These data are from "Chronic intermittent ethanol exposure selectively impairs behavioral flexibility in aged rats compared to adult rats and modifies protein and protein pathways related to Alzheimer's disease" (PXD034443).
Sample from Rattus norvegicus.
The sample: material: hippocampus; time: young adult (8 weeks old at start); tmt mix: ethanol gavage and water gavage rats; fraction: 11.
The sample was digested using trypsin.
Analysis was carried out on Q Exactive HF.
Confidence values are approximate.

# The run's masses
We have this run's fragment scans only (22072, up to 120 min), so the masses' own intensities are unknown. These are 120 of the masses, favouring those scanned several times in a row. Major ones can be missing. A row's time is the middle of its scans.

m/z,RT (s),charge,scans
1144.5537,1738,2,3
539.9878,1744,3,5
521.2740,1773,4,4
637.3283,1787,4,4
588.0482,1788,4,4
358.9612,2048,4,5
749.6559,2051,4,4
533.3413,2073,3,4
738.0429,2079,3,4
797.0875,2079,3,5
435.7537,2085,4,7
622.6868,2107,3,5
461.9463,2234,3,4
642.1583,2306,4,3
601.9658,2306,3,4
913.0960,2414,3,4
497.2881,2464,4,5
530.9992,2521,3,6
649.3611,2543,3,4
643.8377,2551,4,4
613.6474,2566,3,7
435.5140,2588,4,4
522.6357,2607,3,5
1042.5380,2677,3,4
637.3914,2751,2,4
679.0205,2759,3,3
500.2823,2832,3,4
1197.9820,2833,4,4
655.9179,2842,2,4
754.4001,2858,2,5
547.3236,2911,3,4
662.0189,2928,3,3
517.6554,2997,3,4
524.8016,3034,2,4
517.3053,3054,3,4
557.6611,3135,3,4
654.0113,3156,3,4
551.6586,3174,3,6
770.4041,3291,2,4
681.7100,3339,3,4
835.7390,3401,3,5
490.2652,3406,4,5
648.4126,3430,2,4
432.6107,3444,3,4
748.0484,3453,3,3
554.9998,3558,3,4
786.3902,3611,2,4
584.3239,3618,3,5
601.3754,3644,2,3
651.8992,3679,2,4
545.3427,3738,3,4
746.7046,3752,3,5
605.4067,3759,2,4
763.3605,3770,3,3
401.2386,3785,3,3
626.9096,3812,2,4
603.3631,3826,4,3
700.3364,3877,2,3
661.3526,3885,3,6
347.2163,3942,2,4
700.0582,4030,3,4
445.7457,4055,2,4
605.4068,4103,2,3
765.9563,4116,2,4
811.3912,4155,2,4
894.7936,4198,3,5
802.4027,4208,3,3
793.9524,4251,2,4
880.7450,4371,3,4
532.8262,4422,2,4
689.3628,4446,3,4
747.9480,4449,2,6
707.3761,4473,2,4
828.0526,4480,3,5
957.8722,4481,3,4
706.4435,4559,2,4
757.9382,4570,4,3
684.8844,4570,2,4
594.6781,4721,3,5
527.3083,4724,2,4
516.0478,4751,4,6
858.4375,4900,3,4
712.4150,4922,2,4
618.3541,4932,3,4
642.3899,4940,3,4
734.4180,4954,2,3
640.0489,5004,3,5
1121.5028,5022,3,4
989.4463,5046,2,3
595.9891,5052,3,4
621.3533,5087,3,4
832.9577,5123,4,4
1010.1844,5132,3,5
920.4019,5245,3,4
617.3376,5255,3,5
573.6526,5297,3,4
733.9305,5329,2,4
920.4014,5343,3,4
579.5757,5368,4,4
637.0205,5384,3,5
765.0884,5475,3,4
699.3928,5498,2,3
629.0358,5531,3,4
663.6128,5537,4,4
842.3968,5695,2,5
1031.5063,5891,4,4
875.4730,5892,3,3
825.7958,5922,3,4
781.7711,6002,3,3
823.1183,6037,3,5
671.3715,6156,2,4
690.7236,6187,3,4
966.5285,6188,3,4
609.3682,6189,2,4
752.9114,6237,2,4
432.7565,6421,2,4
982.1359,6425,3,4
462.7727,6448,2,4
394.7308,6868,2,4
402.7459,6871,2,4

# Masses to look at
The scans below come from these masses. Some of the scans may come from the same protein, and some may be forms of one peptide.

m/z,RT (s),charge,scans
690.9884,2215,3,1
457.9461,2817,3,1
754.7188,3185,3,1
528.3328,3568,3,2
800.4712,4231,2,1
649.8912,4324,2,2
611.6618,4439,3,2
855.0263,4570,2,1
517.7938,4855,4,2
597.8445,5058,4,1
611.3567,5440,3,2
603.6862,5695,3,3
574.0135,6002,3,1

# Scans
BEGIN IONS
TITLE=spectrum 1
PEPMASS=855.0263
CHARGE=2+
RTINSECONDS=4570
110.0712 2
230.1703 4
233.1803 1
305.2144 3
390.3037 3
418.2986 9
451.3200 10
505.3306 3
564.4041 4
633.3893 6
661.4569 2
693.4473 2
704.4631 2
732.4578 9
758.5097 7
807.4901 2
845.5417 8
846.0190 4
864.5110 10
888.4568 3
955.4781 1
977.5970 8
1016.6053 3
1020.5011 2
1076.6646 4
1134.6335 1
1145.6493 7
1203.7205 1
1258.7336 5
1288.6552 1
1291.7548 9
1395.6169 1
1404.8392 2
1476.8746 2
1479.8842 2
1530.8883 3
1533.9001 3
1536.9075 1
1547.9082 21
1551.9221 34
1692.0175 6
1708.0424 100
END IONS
Best hit: [TMTpro]-ISQVLGNEIK[TMTpro]
Confidence: 99%
Other contenders: n/a
Identified fragments:
m/z 305.2144: whole tag
m/z 390.3037: a1
m/z 418.2986: b1
m/z 451.3200: y1
m/z 505.3306: b2
m/z 564.4041: y2
m/z 633.3893: b3
m/z 693.4473: y3
m/z 704.4631: a4
m/z 732.4578: b4
m/z 807.4901: y4
m/z 845.5417: b5
m/z 846.0190: precursor-H2O(2+)
m/z 864.5110: y5
m/z 977.5970: y6
m/z 1016.6053: b7
m/z 1076.6646: y7
m/z 1145.6493: b8
m/z 1258.7336: b9
m/z 1291.7548: y9

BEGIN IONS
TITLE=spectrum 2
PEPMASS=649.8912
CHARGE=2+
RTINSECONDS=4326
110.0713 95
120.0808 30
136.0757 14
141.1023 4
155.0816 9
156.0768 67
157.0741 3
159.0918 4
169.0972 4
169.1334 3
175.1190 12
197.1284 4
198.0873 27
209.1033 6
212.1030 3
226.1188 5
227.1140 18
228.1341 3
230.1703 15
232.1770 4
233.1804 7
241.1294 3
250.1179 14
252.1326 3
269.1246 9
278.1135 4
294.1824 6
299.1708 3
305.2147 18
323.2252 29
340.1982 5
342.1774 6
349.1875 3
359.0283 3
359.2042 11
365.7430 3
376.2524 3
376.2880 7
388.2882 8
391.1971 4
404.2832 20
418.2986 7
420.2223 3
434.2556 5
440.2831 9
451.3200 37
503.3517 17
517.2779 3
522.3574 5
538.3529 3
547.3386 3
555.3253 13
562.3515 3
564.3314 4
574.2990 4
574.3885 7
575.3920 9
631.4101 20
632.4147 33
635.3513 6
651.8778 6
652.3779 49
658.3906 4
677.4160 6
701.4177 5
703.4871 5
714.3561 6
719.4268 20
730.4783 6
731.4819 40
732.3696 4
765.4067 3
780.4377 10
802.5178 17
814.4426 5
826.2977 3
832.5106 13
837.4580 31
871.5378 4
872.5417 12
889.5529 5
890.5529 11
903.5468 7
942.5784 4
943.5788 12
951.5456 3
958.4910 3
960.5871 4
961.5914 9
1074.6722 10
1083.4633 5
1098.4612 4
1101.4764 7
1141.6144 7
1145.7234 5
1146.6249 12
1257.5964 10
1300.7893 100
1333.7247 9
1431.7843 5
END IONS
Best hit: [TMTpro]-VVAGVASALAH
Confidence: 99%
Other contenders: n/a
Identified fragments:
m/z 110.0713: immonium H
m/z 156.0768: y1
m/z 209.1033: y2-H2O
m/z 227.1140: y2
m/z 228.1341: internal VAG
m/z 299.1708: internal AGVA
m/z 305.2147: whole tag
m/z 340.1982: y3
m/z 376.2880: a1
m/z 404.2832: b1
m/z 503.3517: b2
m/z 574.3885: b3
m/z 631.4101: b4
m/z 730.4783: b5

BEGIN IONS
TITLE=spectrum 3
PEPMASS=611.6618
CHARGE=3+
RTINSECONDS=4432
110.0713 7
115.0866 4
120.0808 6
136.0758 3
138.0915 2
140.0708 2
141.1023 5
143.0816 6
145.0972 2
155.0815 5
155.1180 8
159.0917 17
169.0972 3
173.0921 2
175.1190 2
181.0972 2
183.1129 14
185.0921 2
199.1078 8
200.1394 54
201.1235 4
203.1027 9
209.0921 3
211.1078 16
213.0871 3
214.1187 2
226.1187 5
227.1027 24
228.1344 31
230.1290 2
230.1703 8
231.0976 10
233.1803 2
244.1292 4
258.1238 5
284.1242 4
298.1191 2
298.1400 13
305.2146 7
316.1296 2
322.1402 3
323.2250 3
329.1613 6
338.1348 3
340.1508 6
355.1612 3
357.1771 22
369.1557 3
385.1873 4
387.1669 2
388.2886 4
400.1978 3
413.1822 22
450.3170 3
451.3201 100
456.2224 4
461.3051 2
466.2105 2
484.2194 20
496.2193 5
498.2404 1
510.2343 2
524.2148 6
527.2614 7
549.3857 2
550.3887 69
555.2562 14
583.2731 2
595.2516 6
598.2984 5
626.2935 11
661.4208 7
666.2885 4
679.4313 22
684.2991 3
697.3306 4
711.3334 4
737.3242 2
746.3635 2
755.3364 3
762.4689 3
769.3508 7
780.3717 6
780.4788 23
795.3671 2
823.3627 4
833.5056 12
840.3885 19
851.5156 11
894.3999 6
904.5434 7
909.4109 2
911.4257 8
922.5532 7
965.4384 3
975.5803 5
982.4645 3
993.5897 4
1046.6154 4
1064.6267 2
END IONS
Best hit: NLEPEWAAAATEVK[TMTpro]
Confidence: 99%
Other contenders: n/a
Identified fragments:
m/z 115.0866: internal AA-CO
m/z 143.0816: internal AA
m/z 145.0972: internal AT-CO
m/z 155.0815: internal AT-H2O
m/z 159.0917: immonium W
m/z 173.0921: internal AT
m/z 199.1078: internal EP-CO
m/z 200.1394: a2
m/z 203.1027: internal TE-CO
m/z 209.0921: internal EP-H2O
m/z 211.1078: b2-NH3
m/z 213.0871: internal TE-H2O
m/z 214.1187: internal AAA
m/z 226.1187: internal AAT-H2O
m/z 227.1027: internal EP
m/z 228.1344: b2
m/z 230.1290: internal WA-CO
m/z 231.0976: internal TE
m/z 244.1292: internal AAT
m/z 258.1238: internal WA
m/z 298.1191: internal EW-H2O
m/z 305.2146: whole tag
m/z 316.1296: internal EW
m/z 329.1613: internal WAA
m/z 340.1508: b3-NH3
m/z 357.1771: b3
m/z 369.1557: internal EWA-H2O
m/z 387.1669: internal EWA
m/z 400.1978: internal WAAA
m/z 413.1822: internal PEW
m/z 451.3201: y1
m/z 484.2194: internal PEWA
m/z 550.3887: y2
m/z 555.2562: internal PEWAA
m/z 583.2731: b5
m/z 626.2935: internal PEWAAA
m/z 661.4208: y3-H2O
m/z 679.4313: y3
m/z 762.4689: y4-H2O
m/z 769.3508: b6
m/z 780.4788: y4
m/z 823.3627: b7-NH3
m/z 833.5056: y5-H2O
m/z 840.3885: b7
m/z 851.5156: y5
m/z 894.3999: b8-NH3
m/z 904.5434: y6-H2O
m/z 911.4257: b8
m/z 922.5532: y6
m/z 965.4384: b9-NH3
m/z 975.5803: y7-H2O
m/z 982.4645: b9
m/z 993.5897: y7
m/z 1046.6154: y8-H2O
m/z 1064.6267: y8

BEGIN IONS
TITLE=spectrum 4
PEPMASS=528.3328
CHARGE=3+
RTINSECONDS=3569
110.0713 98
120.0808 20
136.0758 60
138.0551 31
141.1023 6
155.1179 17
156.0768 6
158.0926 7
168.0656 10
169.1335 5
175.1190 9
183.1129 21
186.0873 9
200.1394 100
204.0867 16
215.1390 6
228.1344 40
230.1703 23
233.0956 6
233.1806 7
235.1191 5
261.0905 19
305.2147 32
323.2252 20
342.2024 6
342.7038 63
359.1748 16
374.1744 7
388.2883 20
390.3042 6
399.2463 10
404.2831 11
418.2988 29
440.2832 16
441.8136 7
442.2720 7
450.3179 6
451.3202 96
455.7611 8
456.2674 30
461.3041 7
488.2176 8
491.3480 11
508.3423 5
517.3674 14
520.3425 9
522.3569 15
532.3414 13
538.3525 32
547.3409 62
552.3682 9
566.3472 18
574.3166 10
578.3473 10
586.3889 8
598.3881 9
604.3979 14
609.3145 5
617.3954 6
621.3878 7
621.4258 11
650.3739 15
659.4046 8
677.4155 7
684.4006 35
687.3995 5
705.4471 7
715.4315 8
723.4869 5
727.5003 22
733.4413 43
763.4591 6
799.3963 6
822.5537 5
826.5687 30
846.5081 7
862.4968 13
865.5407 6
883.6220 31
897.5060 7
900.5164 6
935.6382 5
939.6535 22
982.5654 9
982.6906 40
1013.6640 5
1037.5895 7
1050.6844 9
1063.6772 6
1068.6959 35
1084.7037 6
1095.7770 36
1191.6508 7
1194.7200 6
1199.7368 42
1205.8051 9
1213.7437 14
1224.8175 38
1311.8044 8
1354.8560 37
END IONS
Best hit: NLMEIVK[TMTpro]K[TMTpro]
Confidence: 99%
Other contenders: n/a
Identified fragments:
m/z 200.1394: a2
m/z 228.1344: b2
m/z 305.2147: whole tag
m/z 342.2024: internal EIV
m/z 359.1748: b3
m/z 374.1744: internal LME
m/z 451.3202: y1
m/z 488.2176: b4
m/z 604.3979: y5-NH3(2+)
m/z 883.6220: y2
m/z 982.6906: y3
m/z 1095.7770: y4
m/z 1224.8175: y5

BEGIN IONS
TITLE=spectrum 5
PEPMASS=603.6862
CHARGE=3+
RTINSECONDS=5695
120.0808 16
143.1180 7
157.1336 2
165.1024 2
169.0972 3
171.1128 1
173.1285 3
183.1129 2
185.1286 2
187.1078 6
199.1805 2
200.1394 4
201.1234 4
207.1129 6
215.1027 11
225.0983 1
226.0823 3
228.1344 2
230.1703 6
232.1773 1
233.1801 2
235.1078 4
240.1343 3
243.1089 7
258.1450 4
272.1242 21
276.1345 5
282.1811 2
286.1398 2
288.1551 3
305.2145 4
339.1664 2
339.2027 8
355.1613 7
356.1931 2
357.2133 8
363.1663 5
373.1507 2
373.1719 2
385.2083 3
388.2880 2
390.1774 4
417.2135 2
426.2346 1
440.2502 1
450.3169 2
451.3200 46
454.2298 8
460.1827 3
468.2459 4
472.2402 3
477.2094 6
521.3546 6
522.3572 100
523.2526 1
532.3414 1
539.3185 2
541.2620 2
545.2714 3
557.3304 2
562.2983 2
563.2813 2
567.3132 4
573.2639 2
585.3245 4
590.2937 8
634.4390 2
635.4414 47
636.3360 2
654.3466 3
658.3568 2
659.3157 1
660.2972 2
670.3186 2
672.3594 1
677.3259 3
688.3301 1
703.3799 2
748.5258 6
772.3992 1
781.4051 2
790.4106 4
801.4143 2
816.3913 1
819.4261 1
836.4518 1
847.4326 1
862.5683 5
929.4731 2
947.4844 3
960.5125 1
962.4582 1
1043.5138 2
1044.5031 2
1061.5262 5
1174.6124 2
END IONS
Best hit: VDGISISFQNLLAK[TMTpro]
Confidence: 99%
Other contenders: n/a
Identified fragments:
m/z 120.0808: immonium F
m/z 143.1180: internal GI-CO
m/z 157.1336: internal LA-CO
m/z 171.1128: internal GI
m/z 173.1285: internal IS-CO
m/z 183.1129: internal IS-H2O
m/z 185.1286: internal LA
m/z 187.1078: a2
m/z 200.1394: internal NL-CO
m/z 201.1234: internal IS
m/z 207.1129: internal SF-CO
m/z 215.1027: b2
m/z 228.1344: internal NL
m/z 235.1078: internal SF
m/z 240.1343: internal GIS-H2O
m/z 243.1089: internal QN
m/z 258.1450: internal GIS
m/z 272.1242: b3
m/z 276.1345: internal FQ
m/z 286.1398: internal DGI
m/z 288.1551: internal SIS
m/z 305.2145: whole tag
m/z 356.1931: internal QNL
m/z 357.2133: a4
m/z 363.1663: internal SFQ
m/z 373.1719: internal DGIS
m/z 385.2083: b4
m/z 390.1774: internal FQN
m/z 451.3200: y1
m/z 454.2298: b5-H2O
m/z 472.2402: b5
m/z 477.2094: internal SFQN
m/z 522.3572: y2
m/z 557.3304: a6
m/z 567.3132: b6-H2O
m/z 585.3245: b6
m/z 635.4414: y3
m/z 654.3466: b7-H2O
m/z 672.3594: b7
m/z 748.5258: y4
m/z 801.4143: b8-H2O
m/z 819.4261: b8
m/z 862.5683: y5
m/z 929.4731: b9-H2O
m/z 947.4844: b9
m/z 1043.5138: b10-H2O
m/z 1044.5031: b10-NH3
m/z 1061.5262: b10
m/z 1174.6124: b11

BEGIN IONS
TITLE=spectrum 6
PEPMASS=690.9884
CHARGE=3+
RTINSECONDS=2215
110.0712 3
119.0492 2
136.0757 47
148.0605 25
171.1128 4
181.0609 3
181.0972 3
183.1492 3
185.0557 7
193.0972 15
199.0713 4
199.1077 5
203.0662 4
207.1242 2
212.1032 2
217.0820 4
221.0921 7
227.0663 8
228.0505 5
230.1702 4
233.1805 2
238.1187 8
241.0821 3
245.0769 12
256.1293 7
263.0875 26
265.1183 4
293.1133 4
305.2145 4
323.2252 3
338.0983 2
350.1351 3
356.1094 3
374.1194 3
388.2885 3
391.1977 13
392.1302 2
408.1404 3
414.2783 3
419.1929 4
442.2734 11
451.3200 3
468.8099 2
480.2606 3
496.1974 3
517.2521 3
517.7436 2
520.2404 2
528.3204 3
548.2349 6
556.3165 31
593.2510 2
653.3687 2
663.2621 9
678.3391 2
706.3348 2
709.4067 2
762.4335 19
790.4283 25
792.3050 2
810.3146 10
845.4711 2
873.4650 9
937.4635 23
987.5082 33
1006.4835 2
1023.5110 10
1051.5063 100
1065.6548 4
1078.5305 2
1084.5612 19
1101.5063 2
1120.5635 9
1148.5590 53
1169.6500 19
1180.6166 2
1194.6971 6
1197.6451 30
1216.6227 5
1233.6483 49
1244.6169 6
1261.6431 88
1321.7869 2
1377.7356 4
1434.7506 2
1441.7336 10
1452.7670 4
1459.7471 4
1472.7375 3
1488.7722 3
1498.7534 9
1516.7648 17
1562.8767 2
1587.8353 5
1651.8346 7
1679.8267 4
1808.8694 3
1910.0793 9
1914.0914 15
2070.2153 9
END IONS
Best hit: [TMTpro]-HNPHM[Oxidation]NPLPTGYEDE
Confidence: 98%
Other contenders: n/a
Identified fragments:
m/z 110.0712: immonium H
m/z 136.0757: immonium Y
m/z 148.0605: y1
m/z 171.1128: internal PT-CO
m/z 181.0972: internal PT-H2O
m/z 193.0972: internal GY-CO
m/z 199.1077: internal PT
m/z 212.1032: internal NP
m/z 221.0921: internal GY
m/z 238.1187: internal PTG-H2O
m/z 245.0769: y2-H2O
m/z 256.1293: internal PTG
m/z 263.0875: y2
m/z 265.1183: internal YE-CO
m/z 293.1133: internal YE
m/z 305.2145: whole tag
m/z 350.1351: internal GYE
m/z 374.1194: y3-H2O
m/z 392.1302: y3
m/z 408.1404: internal YED
m/z 414.2783: a1
m/z 419.1929: internal PTGY
m/z 442.2734: b1
m/z 496.1974: internal NPHM[Oxidation]
m/z 517.2521: b6-H2O(2+)
m/z 517.7436: b6-NH3(2+)
m/z 528.3204: a2
m/z 548.2349: internal PTGYE
m/z 556.3165: b2
m/z 593.2510: internal PHM[Oxidation]NP
m/z 653.3687: b3
m/z 663.2621: internal PTGYED
m/z 706.3348: internal PHM[Oxidation]NPL
m/z 762.4335: a4
m/z 790.4283: b4
m/z 792.3050: y7-H2O
m/z 810.3146: y7
m/z 873.4650: b5-CH4SO
m/z 937.4635: b5
m/z 987.5082: b6-CH4SO
m/z 1023.5110: a6
m/z 1051.5063: b6
m/z 1084.5612: b7-CH4SO
m/z 1120.5635: a7
m/z 1148.5590: b7
m/z 1197.6451: b8-CH4SO
m/z 1233.6483: a8
m/z 1244.6169: b8-NH3
m/z 1261.6431: b8
m/z 1441.7336: b10-H2O
m/z 1452.7670: b11-CH4SO
m/z 1459.7471: b10
m/z 1488.7722: a11
m/z 1498.7534: b11-H2O
m/z 1516.7648: b11
m/z 1651.8346: a12
m/z 1679.8267: b12
m/z 1808.8694: b13

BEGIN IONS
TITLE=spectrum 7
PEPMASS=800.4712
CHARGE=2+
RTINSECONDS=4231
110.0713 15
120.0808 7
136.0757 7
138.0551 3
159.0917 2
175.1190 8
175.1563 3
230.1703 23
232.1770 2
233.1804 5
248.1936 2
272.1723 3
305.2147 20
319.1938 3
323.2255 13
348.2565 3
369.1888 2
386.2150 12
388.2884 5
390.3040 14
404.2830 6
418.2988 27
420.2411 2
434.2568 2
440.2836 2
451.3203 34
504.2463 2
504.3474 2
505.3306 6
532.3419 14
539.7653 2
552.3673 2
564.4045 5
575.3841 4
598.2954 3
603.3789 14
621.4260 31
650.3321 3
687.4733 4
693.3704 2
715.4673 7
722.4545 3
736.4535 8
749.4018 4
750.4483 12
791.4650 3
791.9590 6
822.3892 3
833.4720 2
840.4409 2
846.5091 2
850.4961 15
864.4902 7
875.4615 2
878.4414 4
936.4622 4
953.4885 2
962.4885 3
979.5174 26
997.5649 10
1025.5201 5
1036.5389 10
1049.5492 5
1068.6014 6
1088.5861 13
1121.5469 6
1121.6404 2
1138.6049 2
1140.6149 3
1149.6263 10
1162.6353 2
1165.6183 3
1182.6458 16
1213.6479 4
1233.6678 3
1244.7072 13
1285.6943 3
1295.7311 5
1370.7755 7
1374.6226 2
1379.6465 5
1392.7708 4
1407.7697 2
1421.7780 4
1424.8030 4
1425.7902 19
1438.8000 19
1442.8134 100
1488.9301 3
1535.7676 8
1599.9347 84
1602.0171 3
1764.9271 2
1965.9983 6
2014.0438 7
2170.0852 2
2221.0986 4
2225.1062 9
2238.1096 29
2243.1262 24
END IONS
Best hit: [TMTpro]-INAFNDGLK[TMTpro]
Confidence: 99%
Other contenders: n/a
Identified fragments:
m/z 120.0808: immonium F
m/z 305.2147: whole tag
m/z 390.3040: a1
m/z 418.2988: b1
m/z 451.3203: y1
m/z 504.3474: a2
m/z 532.3419: b2
m/z 564.4045: y2
m/z 575.3841: a3
m/z 603.3789: b3
m/z 621.4260: y3
m/z 722.4545: a4
m/z 736.4535: y4
m/z 750.4483: b4
m/z 791.4650: precursor-H2O(2+)
m/z 791.9590: precursor-NH3(2+)
m/z 833.4720: y5-NH3
m/z 850.4961: y5
m/z 864.4902: b5
m/z 962.4885: b6-NH3
m/z 979.5174: b6
m/z 997.5649: y6
m/z 1036.5389: b7
m/z 1068.6014: y7
m/z 1149.6263: b8
m/z 1165.6183: y8-NH3
m/z 1182.6458: y8
m/z 1599.9347: precursor

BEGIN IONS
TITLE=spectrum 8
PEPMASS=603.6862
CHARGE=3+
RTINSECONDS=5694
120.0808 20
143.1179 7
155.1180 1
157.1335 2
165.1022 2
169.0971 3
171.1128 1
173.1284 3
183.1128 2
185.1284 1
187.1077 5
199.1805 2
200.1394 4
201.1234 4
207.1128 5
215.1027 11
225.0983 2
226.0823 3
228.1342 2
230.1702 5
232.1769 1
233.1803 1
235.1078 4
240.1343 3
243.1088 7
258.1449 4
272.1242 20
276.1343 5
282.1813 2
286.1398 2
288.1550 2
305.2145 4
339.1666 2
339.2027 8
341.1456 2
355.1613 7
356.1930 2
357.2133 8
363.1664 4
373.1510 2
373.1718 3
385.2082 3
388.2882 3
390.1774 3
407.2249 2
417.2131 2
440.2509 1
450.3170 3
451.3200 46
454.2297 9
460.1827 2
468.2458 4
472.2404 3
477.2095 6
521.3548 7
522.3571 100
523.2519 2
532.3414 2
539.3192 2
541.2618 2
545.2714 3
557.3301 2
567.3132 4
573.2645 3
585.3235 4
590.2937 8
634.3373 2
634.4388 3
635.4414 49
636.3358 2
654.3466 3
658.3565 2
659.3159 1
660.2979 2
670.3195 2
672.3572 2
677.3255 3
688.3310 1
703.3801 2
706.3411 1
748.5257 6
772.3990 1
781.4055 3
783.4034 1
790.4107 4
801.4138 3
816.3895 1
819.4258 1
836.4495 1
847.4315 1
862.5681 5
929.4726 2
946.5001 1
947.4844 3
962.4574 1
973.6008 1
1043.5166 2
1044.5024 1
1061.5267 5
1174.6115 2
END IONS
The same precursor as scan 5 and at about the same time. Recurring here: that scan's b9, b10, b11, y1, y2, y3, y4 and y5.
Best hit: VDGISISFQNLLAK[TMTpro]
Confidence: 99%
Other contenders: n/a
Identified fragments:
m/z 120.0808: immonium F
m/z 143.1179: internal GI-CO
m/z 157.1335: internal LA-CO
m/z 171.1128: internal GI
m/z 173.1284: internal IS-CO
m/z 183.1128: internal IS-H2O
m/z 185.1284: internal LA
m/z 187.1077: a2
m/z 200.1394: internal NL-CO
m/z 201.1234: internal IS
m/z 207.1128: internal SF-CO
m/z 215.1027: b2
m/z 228.1342: internal NL
m/z 235.1078: internal SF
m/z 240.1343: internal GIS-H2O
m/z 243.1088: internal QN
m/z 258.1449: internal GIS
m/z 272.1242: b3
m/z 276.1343: internal FQ
m/z 286.1398: internal DGI
m/z 288.1550: internal SIS
m/z 305.2145: whole tag
m/z 356.1930: internal QNL
m/z 357.2133: a4
m/z 363.1664: internal SFQ
m/z 373.1718: internal DGIS
m/z 385.2082: b4
m/z 390.1774: internal FQN
m/z 451.3200: y1
m/z 454.2297: b5-H2O
m/z 472.2404: b5
m/z 477.2095: internal SFQN
m/z 522.3571: y2
m/z 557.3301: a6
m/z 567.3132: b6-H2O
m/z 585.3235: b6
m/z 635.4414: y3
m/z 654.3466: b7-H2O
m/z 672.3572: b7
m/z 748.5257: y4
m/z 801.4138: b8-H2O
m/z 819.4258: b8
m/z 862.5681: y5
m/z 929.4726: b9-H2O
m/z 947.4844: b9
m/z 973.6008: y6-NH3
m/z 1043.5166: b10-H2O
m/z 1044.5024: b10-NH3
m/z 1061.5267: b10
m/z 1174.6115: b11

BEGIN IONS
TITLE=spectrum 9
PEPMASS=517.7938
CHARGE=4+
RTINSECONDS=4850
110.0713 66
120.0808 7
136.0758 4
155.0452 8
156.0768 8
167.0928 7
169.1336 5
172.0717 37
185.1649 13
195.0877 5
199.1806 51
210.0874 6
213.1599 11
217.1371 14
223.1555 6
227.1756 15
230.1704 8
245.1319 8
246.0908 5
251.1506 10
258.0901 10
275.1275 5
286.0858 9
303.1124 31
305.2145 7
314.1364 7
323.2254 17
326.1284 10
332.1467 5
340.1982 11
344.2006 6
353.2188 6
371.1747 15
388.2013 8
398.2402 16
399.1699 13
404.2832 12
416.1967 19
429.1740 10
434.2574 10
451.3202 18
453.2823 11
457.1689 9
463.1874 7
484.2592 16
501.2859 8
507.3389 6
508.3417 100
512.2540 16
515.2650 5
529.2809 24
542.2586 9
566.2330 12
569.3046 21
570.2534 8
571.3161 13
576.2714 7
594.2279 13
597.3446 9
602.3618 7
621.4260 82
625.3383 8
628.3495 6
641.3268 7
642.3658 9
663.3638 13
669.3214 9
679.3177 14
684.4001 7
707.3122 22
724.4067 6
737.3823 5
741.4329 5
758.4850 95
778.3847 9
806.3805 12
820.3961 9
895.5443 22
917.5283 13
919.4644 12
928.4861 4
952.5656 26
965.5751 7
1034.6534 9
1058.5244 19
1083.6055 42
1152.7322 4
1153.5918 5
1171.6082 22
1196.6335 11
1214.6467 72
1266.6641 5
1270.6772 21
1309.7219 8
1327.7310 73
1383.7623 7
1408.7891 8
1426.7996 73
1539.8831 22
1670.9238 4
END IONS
Best hit: LLGNMIVIMMGHHLGK[TMTpro]
Confidence: 99%
Other contenders: n/a
Identified fragments:
m/z 110.0713: immonium H
m/z 167.0928: internal GH-CO
m/z 172.0717: internal GN
m/z 185.1649: internal IV-CO
m/z 195.0877: internal GH
m/z 199.1806: a2
m/z 213.1599: internal IV
m/z 217.1371: internal MI-CO
m/z 223.1555: internal HL-CO
m/z 227.1756: b2
m/z 245.1319: internal MI
m/z 246.0908: internal NM
m/z 251.1506: internal HL
m/z 275.1275: internal HH
m/z 303.1124: internal GNM
m/z 305.2145: whole tag
m/z 326.1284: internal MGH
m/z 332.1467: internal GHH
m/z 344.2006: internal MIV
m/z 398.2402: b4
m/z 416.1967: internal LGNM
m/z 451.3202: y1
m/z 457.1689: internal MMGH
m/z 463.1874: internal MGHH
m/z 501.2859: a5
m/z 508.3417: y2
m/z 512.2540: b5-NH3
m/z 529.2809: b5
m/z 621.4260: y3
m/z 625.3383: b6-NH3
m/z 642.3658: b6
m/z 724.4067: b7-NH3
m/z 741.4329: b7
m/z 758.4850: y4
m/z 895.5443: y5
m/z 952.5656: y6
m/z 1083.6055: y7
m/z 1214.6467: y8
m/z 1327.7310: y9
m/z 1426.7996: y10
m/z 1539.8831: y11
m/z 1670.9238: y12

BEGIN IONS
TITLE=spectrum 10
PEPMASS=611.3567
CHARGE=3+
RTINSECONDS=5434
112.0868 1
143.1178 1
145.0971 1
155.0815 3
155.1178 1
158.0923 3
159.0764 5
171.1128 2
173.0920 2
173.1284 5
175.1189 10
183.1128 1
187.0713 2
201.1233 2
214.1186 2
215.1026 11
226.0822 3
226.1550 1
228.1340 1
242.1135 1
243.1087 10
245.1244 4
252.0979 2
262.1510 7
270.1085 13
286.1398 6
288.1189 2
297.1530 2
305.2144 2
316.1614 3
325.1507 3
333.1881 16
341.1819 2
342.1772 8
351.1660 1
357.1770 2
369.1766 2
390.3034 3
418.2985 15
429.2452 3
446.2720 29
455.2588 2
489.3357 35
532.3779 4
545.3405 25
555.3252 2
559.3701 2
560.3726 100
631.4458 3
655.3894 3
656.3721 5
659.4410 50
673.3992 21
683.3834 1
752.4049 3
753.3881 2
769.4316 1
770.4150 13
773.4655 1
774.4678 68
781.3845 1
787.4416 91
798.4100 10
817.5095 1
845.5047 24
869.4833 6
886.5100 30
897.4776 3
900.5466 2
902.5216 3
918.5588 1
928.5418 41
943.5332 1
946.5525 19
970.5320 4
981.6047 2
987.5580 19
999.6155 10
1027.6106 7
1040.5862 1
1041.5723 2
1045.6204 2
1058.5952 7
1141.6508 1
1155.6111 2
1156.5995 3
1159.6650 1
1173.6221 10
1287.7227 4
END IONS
Best hit: [TMTpro]-LAAVDATVNQVLASR
Confidence: 99%
Other contenders: n/a
Identified fragments:
m/z 112.0868: immonium R-NH3
m/z 143.1178: internal AV-CO
m/z 145.0971: internal AT-CO
m/z 155.0815: internal AT-H2O
m/z 158.0923: y1-NH3
m/z 159.0764: internal AS
m/z 171.1128: internal AV
m/z 173.0920: internal AT
m/z 173.1284: internal TV-CO
m/z 175.1189: y1
m/z 183.1128: internal TV-H2O
m/z 187.0713: internal DA
m/z 201.1233: internal TV
m/z 214.1186: internal VN
m/z 215.1026: internal VD
m/z 228.1340: internal QV
m/z 243.1087: internal NQ
m/z 245.1244: y2-NH3
m/z 262.1510: y2
m/z 270.1085: internal DAT-H2O
m/z 286.1398: internal AVD
m/z 288.1189: internal DAT
m/z 305.2144: whole tag
m/z 316.1614: y3-NH3
m/z 333.1881: y3
m/z 342.1772: internal VNQ
m/z 357.1770: internal AAVD
m/z 390.3034: a1
m/z 418.2985: b1
m/z 429.2452: y4-NH3
m/z 446.2720: y4
m/z 455.2588: internal NQVL
m/z 489.3357: b2
m/z 532.3779: a3
m/z 545.3405: y5
m/z 560.3726: b3
m/z 631.4458: a4
m/z 655.3894: y6-H2O
m/z 656.3721: y6-NH3
m/z 659.4410: b4
m/z 673.3992: y6
m/z 769.4316: y7-H2O
m/z 770.4150: y7-NH3
m/z 774.4678: b5
m/z 787.4416: y7
m/z 817.5095: a6
m/z 845.5047: b6
m/z 869.4833: y8-NH3
m/z 886.5100: y8
m/z 918.5588: a7
m/z 928.5418: b7-H2O
m/z 946.5525: b7
m/z 970.5320: y9-NH3
m/z 987.5580: y9
m/z 1027.6106: b8-H2O
m/z 1040.5862: y10-H2O
m/z 1041.5723: y10-NH3
m/z 1045.6204: b8
m/z 1058.5952: y10
m/z 1141.6508: b9-H2O
m/z 1155.6111: y11-H2O
m/z 1156.5995: y11-NH3
m/z 1159.6650: b9
m/z 1173.6221: y11
m/z 1287.7227: b10

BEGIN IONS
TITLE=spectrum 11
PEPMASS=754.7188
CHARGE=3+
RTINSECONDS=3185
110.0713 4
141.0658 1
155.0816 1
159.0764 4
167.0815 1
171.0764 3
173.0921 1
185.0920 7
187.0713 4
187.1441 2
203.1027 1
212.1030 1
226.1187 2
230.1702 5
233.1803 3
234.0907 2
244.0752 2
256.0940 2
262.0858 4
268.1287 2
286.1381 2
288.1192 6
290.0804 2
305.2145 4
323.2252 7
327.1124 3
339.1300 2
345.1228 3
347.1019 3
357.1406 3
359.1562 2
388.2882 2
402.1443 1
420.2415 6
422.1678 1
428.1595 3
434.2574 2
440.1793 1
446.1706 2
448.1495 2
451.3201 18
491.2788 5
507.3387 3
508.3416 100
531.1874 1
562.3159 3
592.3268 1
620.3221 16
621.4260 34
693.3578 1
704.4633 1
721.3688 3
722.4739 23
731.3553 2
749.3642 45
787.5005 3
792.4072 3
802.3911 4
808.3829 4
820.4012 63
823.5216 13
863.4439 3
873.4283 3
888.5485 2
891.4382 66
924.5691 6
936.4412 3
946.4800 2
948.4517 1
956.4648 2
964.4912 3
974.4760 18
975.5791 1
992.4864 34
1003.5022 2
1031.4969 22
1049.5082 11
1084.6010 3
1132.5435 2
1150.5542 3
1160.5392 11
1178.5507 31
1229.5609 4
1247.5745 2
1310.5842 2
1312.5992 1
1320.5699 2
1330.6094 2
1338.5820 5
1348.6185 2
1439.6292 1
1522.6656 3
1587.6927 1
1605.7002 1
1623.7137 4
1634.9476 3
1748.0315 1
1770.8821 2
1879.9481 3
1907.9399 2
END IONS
Best hit: [TMTpro]-DAEEAATGEC[Carbamidomethyl]TTTLGK[TMTpro]
Confidence: 99%
Other contenders: n/a
Identified fragments:
m/z 141.0658: internal TG-H2O
m/z 155.0816: internal AT-H2O
m/z 159.0764: internal TG
m/z 173.0921: internal AT
m/z 185.0920: internal TT-H2O
m/z 187.0713: internal GE
m/z 203.1027: internal TT
m/z 234.0907: internal C[Carbamidomethyl]T-CO
m/z 244.0752: internal C[Carbamidomethyl]T-H2O
m/z 262.0858: internal C[Carbamidomethyl]T
m/z 288.1192: internal TGE
m/z 290.0804: internal EC[Carbamidomethyl]
m/z 305.2145: whole tag
m/z 347.1019: internal GEC[Carbamidomethyl]
m/z 359.1562: internal ATGE
m/z 420.2415: b1
m/z 448.1495: internal TGEC[Carbamidomethyl]
m/z 451.3201: y1
m/z 491.2788: b2
m/z 508.3416: y2
m/z 592.3268: a3
m/z 620.3221: b3
m/z 621.4260: y3
m/z 704.4633: y4-H2O
m/z 721.3688: a4
m/z 722.4739: y4
m/z 731.3553: b4-H2O
m/z 749.3642: b4
m/z 792.4072: a5
m/z 802.3911: b5-H2O
m/z 820.4012: b5
m/z 823.5216: y5
m/z 863.4439: a6
m/z 873.4283: b6-H2O
m/z 891.4382: b6
m/z 924.5691: y6
m/z 964.4912: a7
m/z 974.4760: b7-H2O
m/z 992.4864: b7
m/z 1031.4969: b8-H2O
m/z 1049.5082: b8
m/z 1084.6010: y7
m/z 1150.5542: a9
m/z 1160.5392: b9-H2O
m/z 1178.5507: b9
m/z 1310.5842: a10
m/z 1320.5699: b10-H2O
m/z 1338.5820: b10
m/z 1439.6292: b11
m/z 1522.6656: b12-H2O
m/z 1623.7137: b13-H2O

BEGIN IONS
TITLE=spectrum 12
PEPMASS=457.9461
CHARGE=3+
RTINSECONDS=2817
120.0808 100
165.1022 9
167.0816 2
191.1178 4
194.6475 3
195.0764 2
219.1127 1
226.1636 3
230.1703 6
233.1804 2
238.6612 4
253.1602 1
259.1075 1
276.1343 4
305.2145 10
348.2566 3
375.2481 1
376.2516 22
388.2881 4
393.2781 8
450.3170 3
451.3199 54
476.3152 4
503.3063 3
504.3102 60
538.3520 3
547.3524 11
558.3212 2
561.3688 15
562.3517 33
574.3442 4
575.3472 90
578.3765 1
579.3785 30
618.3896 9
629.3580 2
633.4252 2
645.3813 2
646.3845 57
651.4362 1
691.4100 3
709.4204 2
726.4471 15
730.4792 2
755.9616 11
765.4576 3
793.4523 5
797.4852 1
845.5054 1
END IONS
Best hit: [TMTpro]-AQAAFQK[TMTpro]
Confidence: 99%
Other contenders: n/a
Identified fragments:
m/z 120.0808: immonium F
m/z 191.1178: internal AF-CO
m/z 219.1127: internal AF
m/z 226.1636: y1(2+)
m/z 276.1343: internal FQ
m/z 305.2145: whole tag
m/z 348.2566: a1
m/z 376.2516: b1
m/z 451.3199: y1
m/z 476.3152: a2
m/z 504.3102: b2
m/z 547.3524: a3
m/z 558.3212: b3-NH3
m/z 561.3688: y2-H2O
m/z 562.3517: y2-NH3
m/z 575.3472: b3
m/z 579.3785: y2
m/z 618.3896: a4
m/z 629.3580: b4-NH3
m/z 646.3845: b4
m/z 709.4204: y3-NH3
m/z 726.4471: y3
m/z 765.4576: a5
m/z 793.4523: b5
m/z 797.4852: y4

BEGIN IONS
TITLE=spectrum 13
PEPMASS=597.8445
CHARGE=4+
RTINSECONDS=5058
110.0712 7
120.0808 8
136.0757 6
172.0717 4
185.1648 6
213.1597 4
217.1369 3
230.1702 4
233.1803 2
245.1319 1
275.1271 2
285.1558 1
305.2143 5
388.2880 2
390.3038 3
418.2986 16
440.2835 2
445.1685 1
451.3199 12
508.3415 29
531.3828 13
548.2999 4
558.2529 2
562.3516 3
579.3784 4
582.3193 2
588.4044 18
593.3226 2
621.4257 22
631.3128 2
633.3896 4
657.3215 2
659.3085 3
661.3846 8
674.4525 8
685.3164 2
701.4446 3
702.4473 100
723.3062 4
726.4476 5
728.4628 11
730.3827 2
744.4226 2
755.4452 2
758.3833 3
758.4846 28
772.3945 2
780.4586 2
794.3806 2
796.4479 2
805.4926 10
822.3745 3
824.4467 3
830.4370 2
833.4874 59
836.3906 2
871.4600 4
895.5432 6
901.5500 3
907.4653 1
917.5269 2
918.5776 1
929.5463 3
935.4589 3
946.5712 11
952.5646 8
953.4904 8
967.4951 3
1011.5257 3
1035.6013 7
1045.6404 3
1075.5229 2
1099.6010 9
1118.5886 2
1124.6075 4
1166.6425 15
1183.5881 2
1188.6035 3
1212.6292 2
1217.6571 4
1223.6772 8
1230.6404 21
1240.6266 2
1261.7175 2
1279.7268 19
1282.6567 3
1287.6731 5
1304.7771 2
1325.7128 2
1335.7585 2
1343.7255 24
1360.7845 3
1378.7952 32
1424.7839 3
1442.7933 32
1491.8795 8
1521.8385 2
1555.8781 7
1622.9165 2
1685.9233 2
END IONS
Against scan 9, the neutral mass is about 320.20 Da heavier. The peaks in common include scan 9's y1, y2, y3, y4, y5 and y6.
Best hit: [TMTpro]-LLGNMIVIMM[Oxidation]GHHLGK[TMTpro]
Confidence: 95%
Other contenders: n/a
Identified fragments:
m/z 110.0712: immonium H
m/z 172.0717: internal GN
m/z 185.1648: internal IV-CO
m/z 213.1597: internal IV
m/z 217.1369: internal MI-CO
m/z 245.1319: internal MI
m/z 275.1271: internal HH
m/z 285.1558: internal LGN
m/z 305.2143: whole tag
m/z 390.3038: a1
m/z 418.2986: b1
m/z 451.3199: y1
m/z 508.3415: y2
m/z 531.3828: b2
m/z 588.4044: b3
m/z 621.4257: y3
m/z 674.4525: a4
m/z 702.4473: b4
m/z 758.4846: y4
m/z 805.4926: a5
m/z 833.4874: b5
m/z 895.5432: y5
m/z 918.5776: a6
m/z 929.5463: b6-NH3
m/z 946.5712: b6
m/z 952.5646: y6
m/z 1035.6013: y7-CH4SO
m/z 1045.6404: b7
m/z 1099.6010: y7
m/z 1166.6425: y8-CH4SO
m/z 1230.6404: y8
m/z 1279.7268: y9-CH4SO
m/z 1343.7255: y9
m/z 1378.7952: y10-CH4SO
m/z 1442.7933: y10
m/z 1491.8795: y11-CH4SO
m/z 1555.8781: y11
m/z 1622.9165: y12-CH4SO

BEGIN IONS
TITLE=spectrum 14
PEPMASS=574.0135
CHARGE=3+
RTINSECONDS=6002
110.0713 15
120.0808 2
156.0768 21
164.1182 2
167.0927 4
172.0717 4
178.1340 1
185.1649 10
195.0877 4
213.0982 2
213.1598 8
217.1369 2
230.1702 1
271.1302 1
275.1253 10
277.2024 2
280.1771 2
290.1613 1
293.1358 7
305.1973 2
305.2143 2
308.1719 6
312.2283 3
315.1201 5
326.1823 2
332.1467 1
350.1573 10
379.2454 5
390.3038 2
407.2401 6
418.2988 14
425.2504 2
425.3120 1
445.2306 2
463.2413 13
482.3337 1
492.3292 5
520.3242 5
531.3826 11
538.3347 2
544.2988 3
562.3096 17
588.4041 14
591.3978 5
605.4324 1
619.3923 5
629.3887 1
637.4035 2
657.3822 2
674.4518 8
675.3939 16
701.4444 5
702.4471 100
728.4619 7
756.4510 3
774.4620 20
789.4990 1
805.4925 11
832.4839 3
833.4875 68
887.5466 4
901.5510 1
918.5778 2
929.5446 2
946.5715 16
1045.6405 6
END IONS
Best hit: [TMTpro]-LLGNMIVIVLGHH
Confidence: 99%
Other contenders: n/a
Identified fragments:
m/z 110.0713: immonium H
m/z 156.0768: y1
m/z 167.0927: internal GH-CO
m/z 172.0717: internal GN
m/z 185.1649: internal IV-CO
m/z 195.0877: internal GH
m/z 213.1598: internal IV
m/z 275.1253: y2-H2O
m/z 293.1358: y2
m/z 305.2143: whole tag
m/z 308.1719: internal LGH
m/z 312.2283: internal VIV
m/z 332.1467: y3-H2O
m/z 350.1573: y3
m/z 390.3038: a1
m/z 407.2401: internal VLGH
m/z 418.2988: b1
m/z 425.3120: internal IVIV
m/z 445.2306: y4-H2O
m/z 463.2413: y4
m/z 531.3826: b2
m/z 562.3096: y5
m/z 588.4041: b3
m/z 674.4518: a4
m/z 675.3939: y6
m/z 702.4471: b4
m/z 774.4620: y7
m/z 805.4925: a5
m/z 833.4875: b5
m/z 887.5466: y8
m/z 918.5778: a6
m/z 929.5446: b6-NH3
m/z 946.5715: b6
m/z 1045.6405: b7

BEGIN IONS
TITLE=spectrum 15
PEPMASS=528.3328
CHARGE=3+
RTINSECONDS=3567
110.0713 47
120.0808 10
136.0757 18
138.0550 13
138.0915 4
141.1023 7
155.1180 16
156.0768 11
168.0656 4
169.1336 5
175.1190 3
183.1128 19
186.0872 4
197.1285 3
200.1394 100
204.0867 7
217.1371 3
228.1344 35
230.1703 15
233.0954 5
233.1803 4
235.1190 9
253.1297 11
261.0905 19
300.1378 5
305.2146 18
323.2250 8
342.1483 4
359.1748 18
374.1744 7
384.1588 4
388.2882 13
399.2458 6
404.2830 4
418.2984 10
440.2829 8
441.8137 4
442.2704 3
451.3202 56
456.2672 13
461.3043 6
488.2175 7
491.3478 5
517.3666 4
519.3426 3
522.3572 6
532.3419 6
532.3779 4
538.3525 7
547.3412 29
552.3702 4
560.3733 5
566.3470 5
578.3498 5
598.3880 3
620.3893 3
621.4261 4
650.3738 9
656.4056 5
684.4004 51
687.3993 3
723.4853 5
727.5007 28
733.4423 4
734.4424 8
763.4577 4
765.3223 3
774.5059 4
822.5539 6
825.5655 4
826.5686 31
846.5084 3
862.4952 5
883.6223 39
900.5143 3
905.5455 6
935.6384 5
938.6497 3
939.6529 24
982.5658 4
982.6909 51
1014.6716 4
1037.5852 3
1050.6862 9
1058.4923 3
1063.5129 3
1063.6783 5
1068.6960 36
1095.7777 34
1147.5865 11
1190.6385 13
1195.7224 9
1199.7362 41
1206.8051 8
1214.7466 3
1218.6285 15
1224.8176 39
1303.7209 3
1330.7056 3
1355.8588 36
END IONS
The same precursor as scan 4 and at about the same time. Recurring here: that scan's b2, b3, b4, y1, y2, y3, y4 and y5.
Best hit: NLMEIVK[TMTpro]K[TMTpro]
Confidence: 99%
Other contenders: n/a
Identified fragments:
m/z 200.1394: a2
m/z 228.1344: b2
m/z 305.2146: whole tag
m/z 342.1483: b3-NH3
m/z 359.1748: b3
m/z 374.1744: internal LME
m/z 451.3202: y1
m/z 488.2175: b4
m/z 774.5059: internal EIVK[TMTpro]
m/z 883.6223: y2
m/z 982.6909: y3
m/z 1095.7777: y4
m/z 1206.8051: y5-H2O
m/z 1224.8176: y5
m/z 1355.8588: y6

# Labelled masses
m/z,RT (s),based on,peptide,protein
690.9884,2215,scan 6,[TMTpro]-HNPHM[Oxidation]NPLPTGYEDE,Cox6a1
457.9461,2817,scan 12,[TMTpro]-AQAAFQK[TMTpro],Hbb (or a close relative)
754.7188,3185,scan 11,[TMTpro]-DAEEAATGEC[Carbamidomethyl]TTTLGK[TMTpro],T-kininogen 2 (P08932) (or a close relative)
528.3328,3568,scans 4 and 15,NLMEIVK[TMTpro]K[TMTpro],Ap3d1
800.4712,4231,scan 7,[TMTpro]-INAFNDGLK[TMTpro],Hbb (or a close relative)
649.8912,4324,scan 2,[TMTpro]-VVAGVASALAH,Hbb (or a close relative)
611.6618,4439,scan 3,NLEPEWAAAATEVK[TMTpro],Pdia6
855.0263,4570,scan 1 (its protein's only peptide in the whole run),[TMTpro]-ISQVLGNEIK[TMTpro],Tp53i11 (rests on one peptide)
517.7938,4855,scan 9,LLGNMIVIMMGHHLGK[TMTpro],a variant or close relative of Hbb
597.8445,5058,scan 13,[TMTpro]-LLGNMIVIMM[Oxidation]GHHLGK[TMTpro],a variant or close relative of Hbb
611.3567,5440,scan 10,[TMTpro]-LAAVDATVNQVLASR,Pdia6
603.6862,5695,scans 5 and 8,VDGISISFQNLLAK[TMTpro],Ap3d1
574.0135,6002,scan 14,[TMTpro]-LLGNMIVIVLGHH,Hbb (or a close relative)

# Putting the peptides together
- Scans 2, 7, 9, 12, 13 and 14: 5 peptides of Hemoglobin subunit beta-1 (Hbb, P02091) or of its close relatives.
- Scans 3 and 10: 2 peptides of Protein disulfide-isomerase A6 (Pdia6, Q63081). These scans cover residues 195-208 and 217-231 of its 440 residues.
- Scans 4, 5, 8 and 15: 2 peptides of AP-3 complex subunit delta-1 (Ap3d1, F7F0K5). These scans cover residues 372-379 and 1125-1138 of its 1204 residues.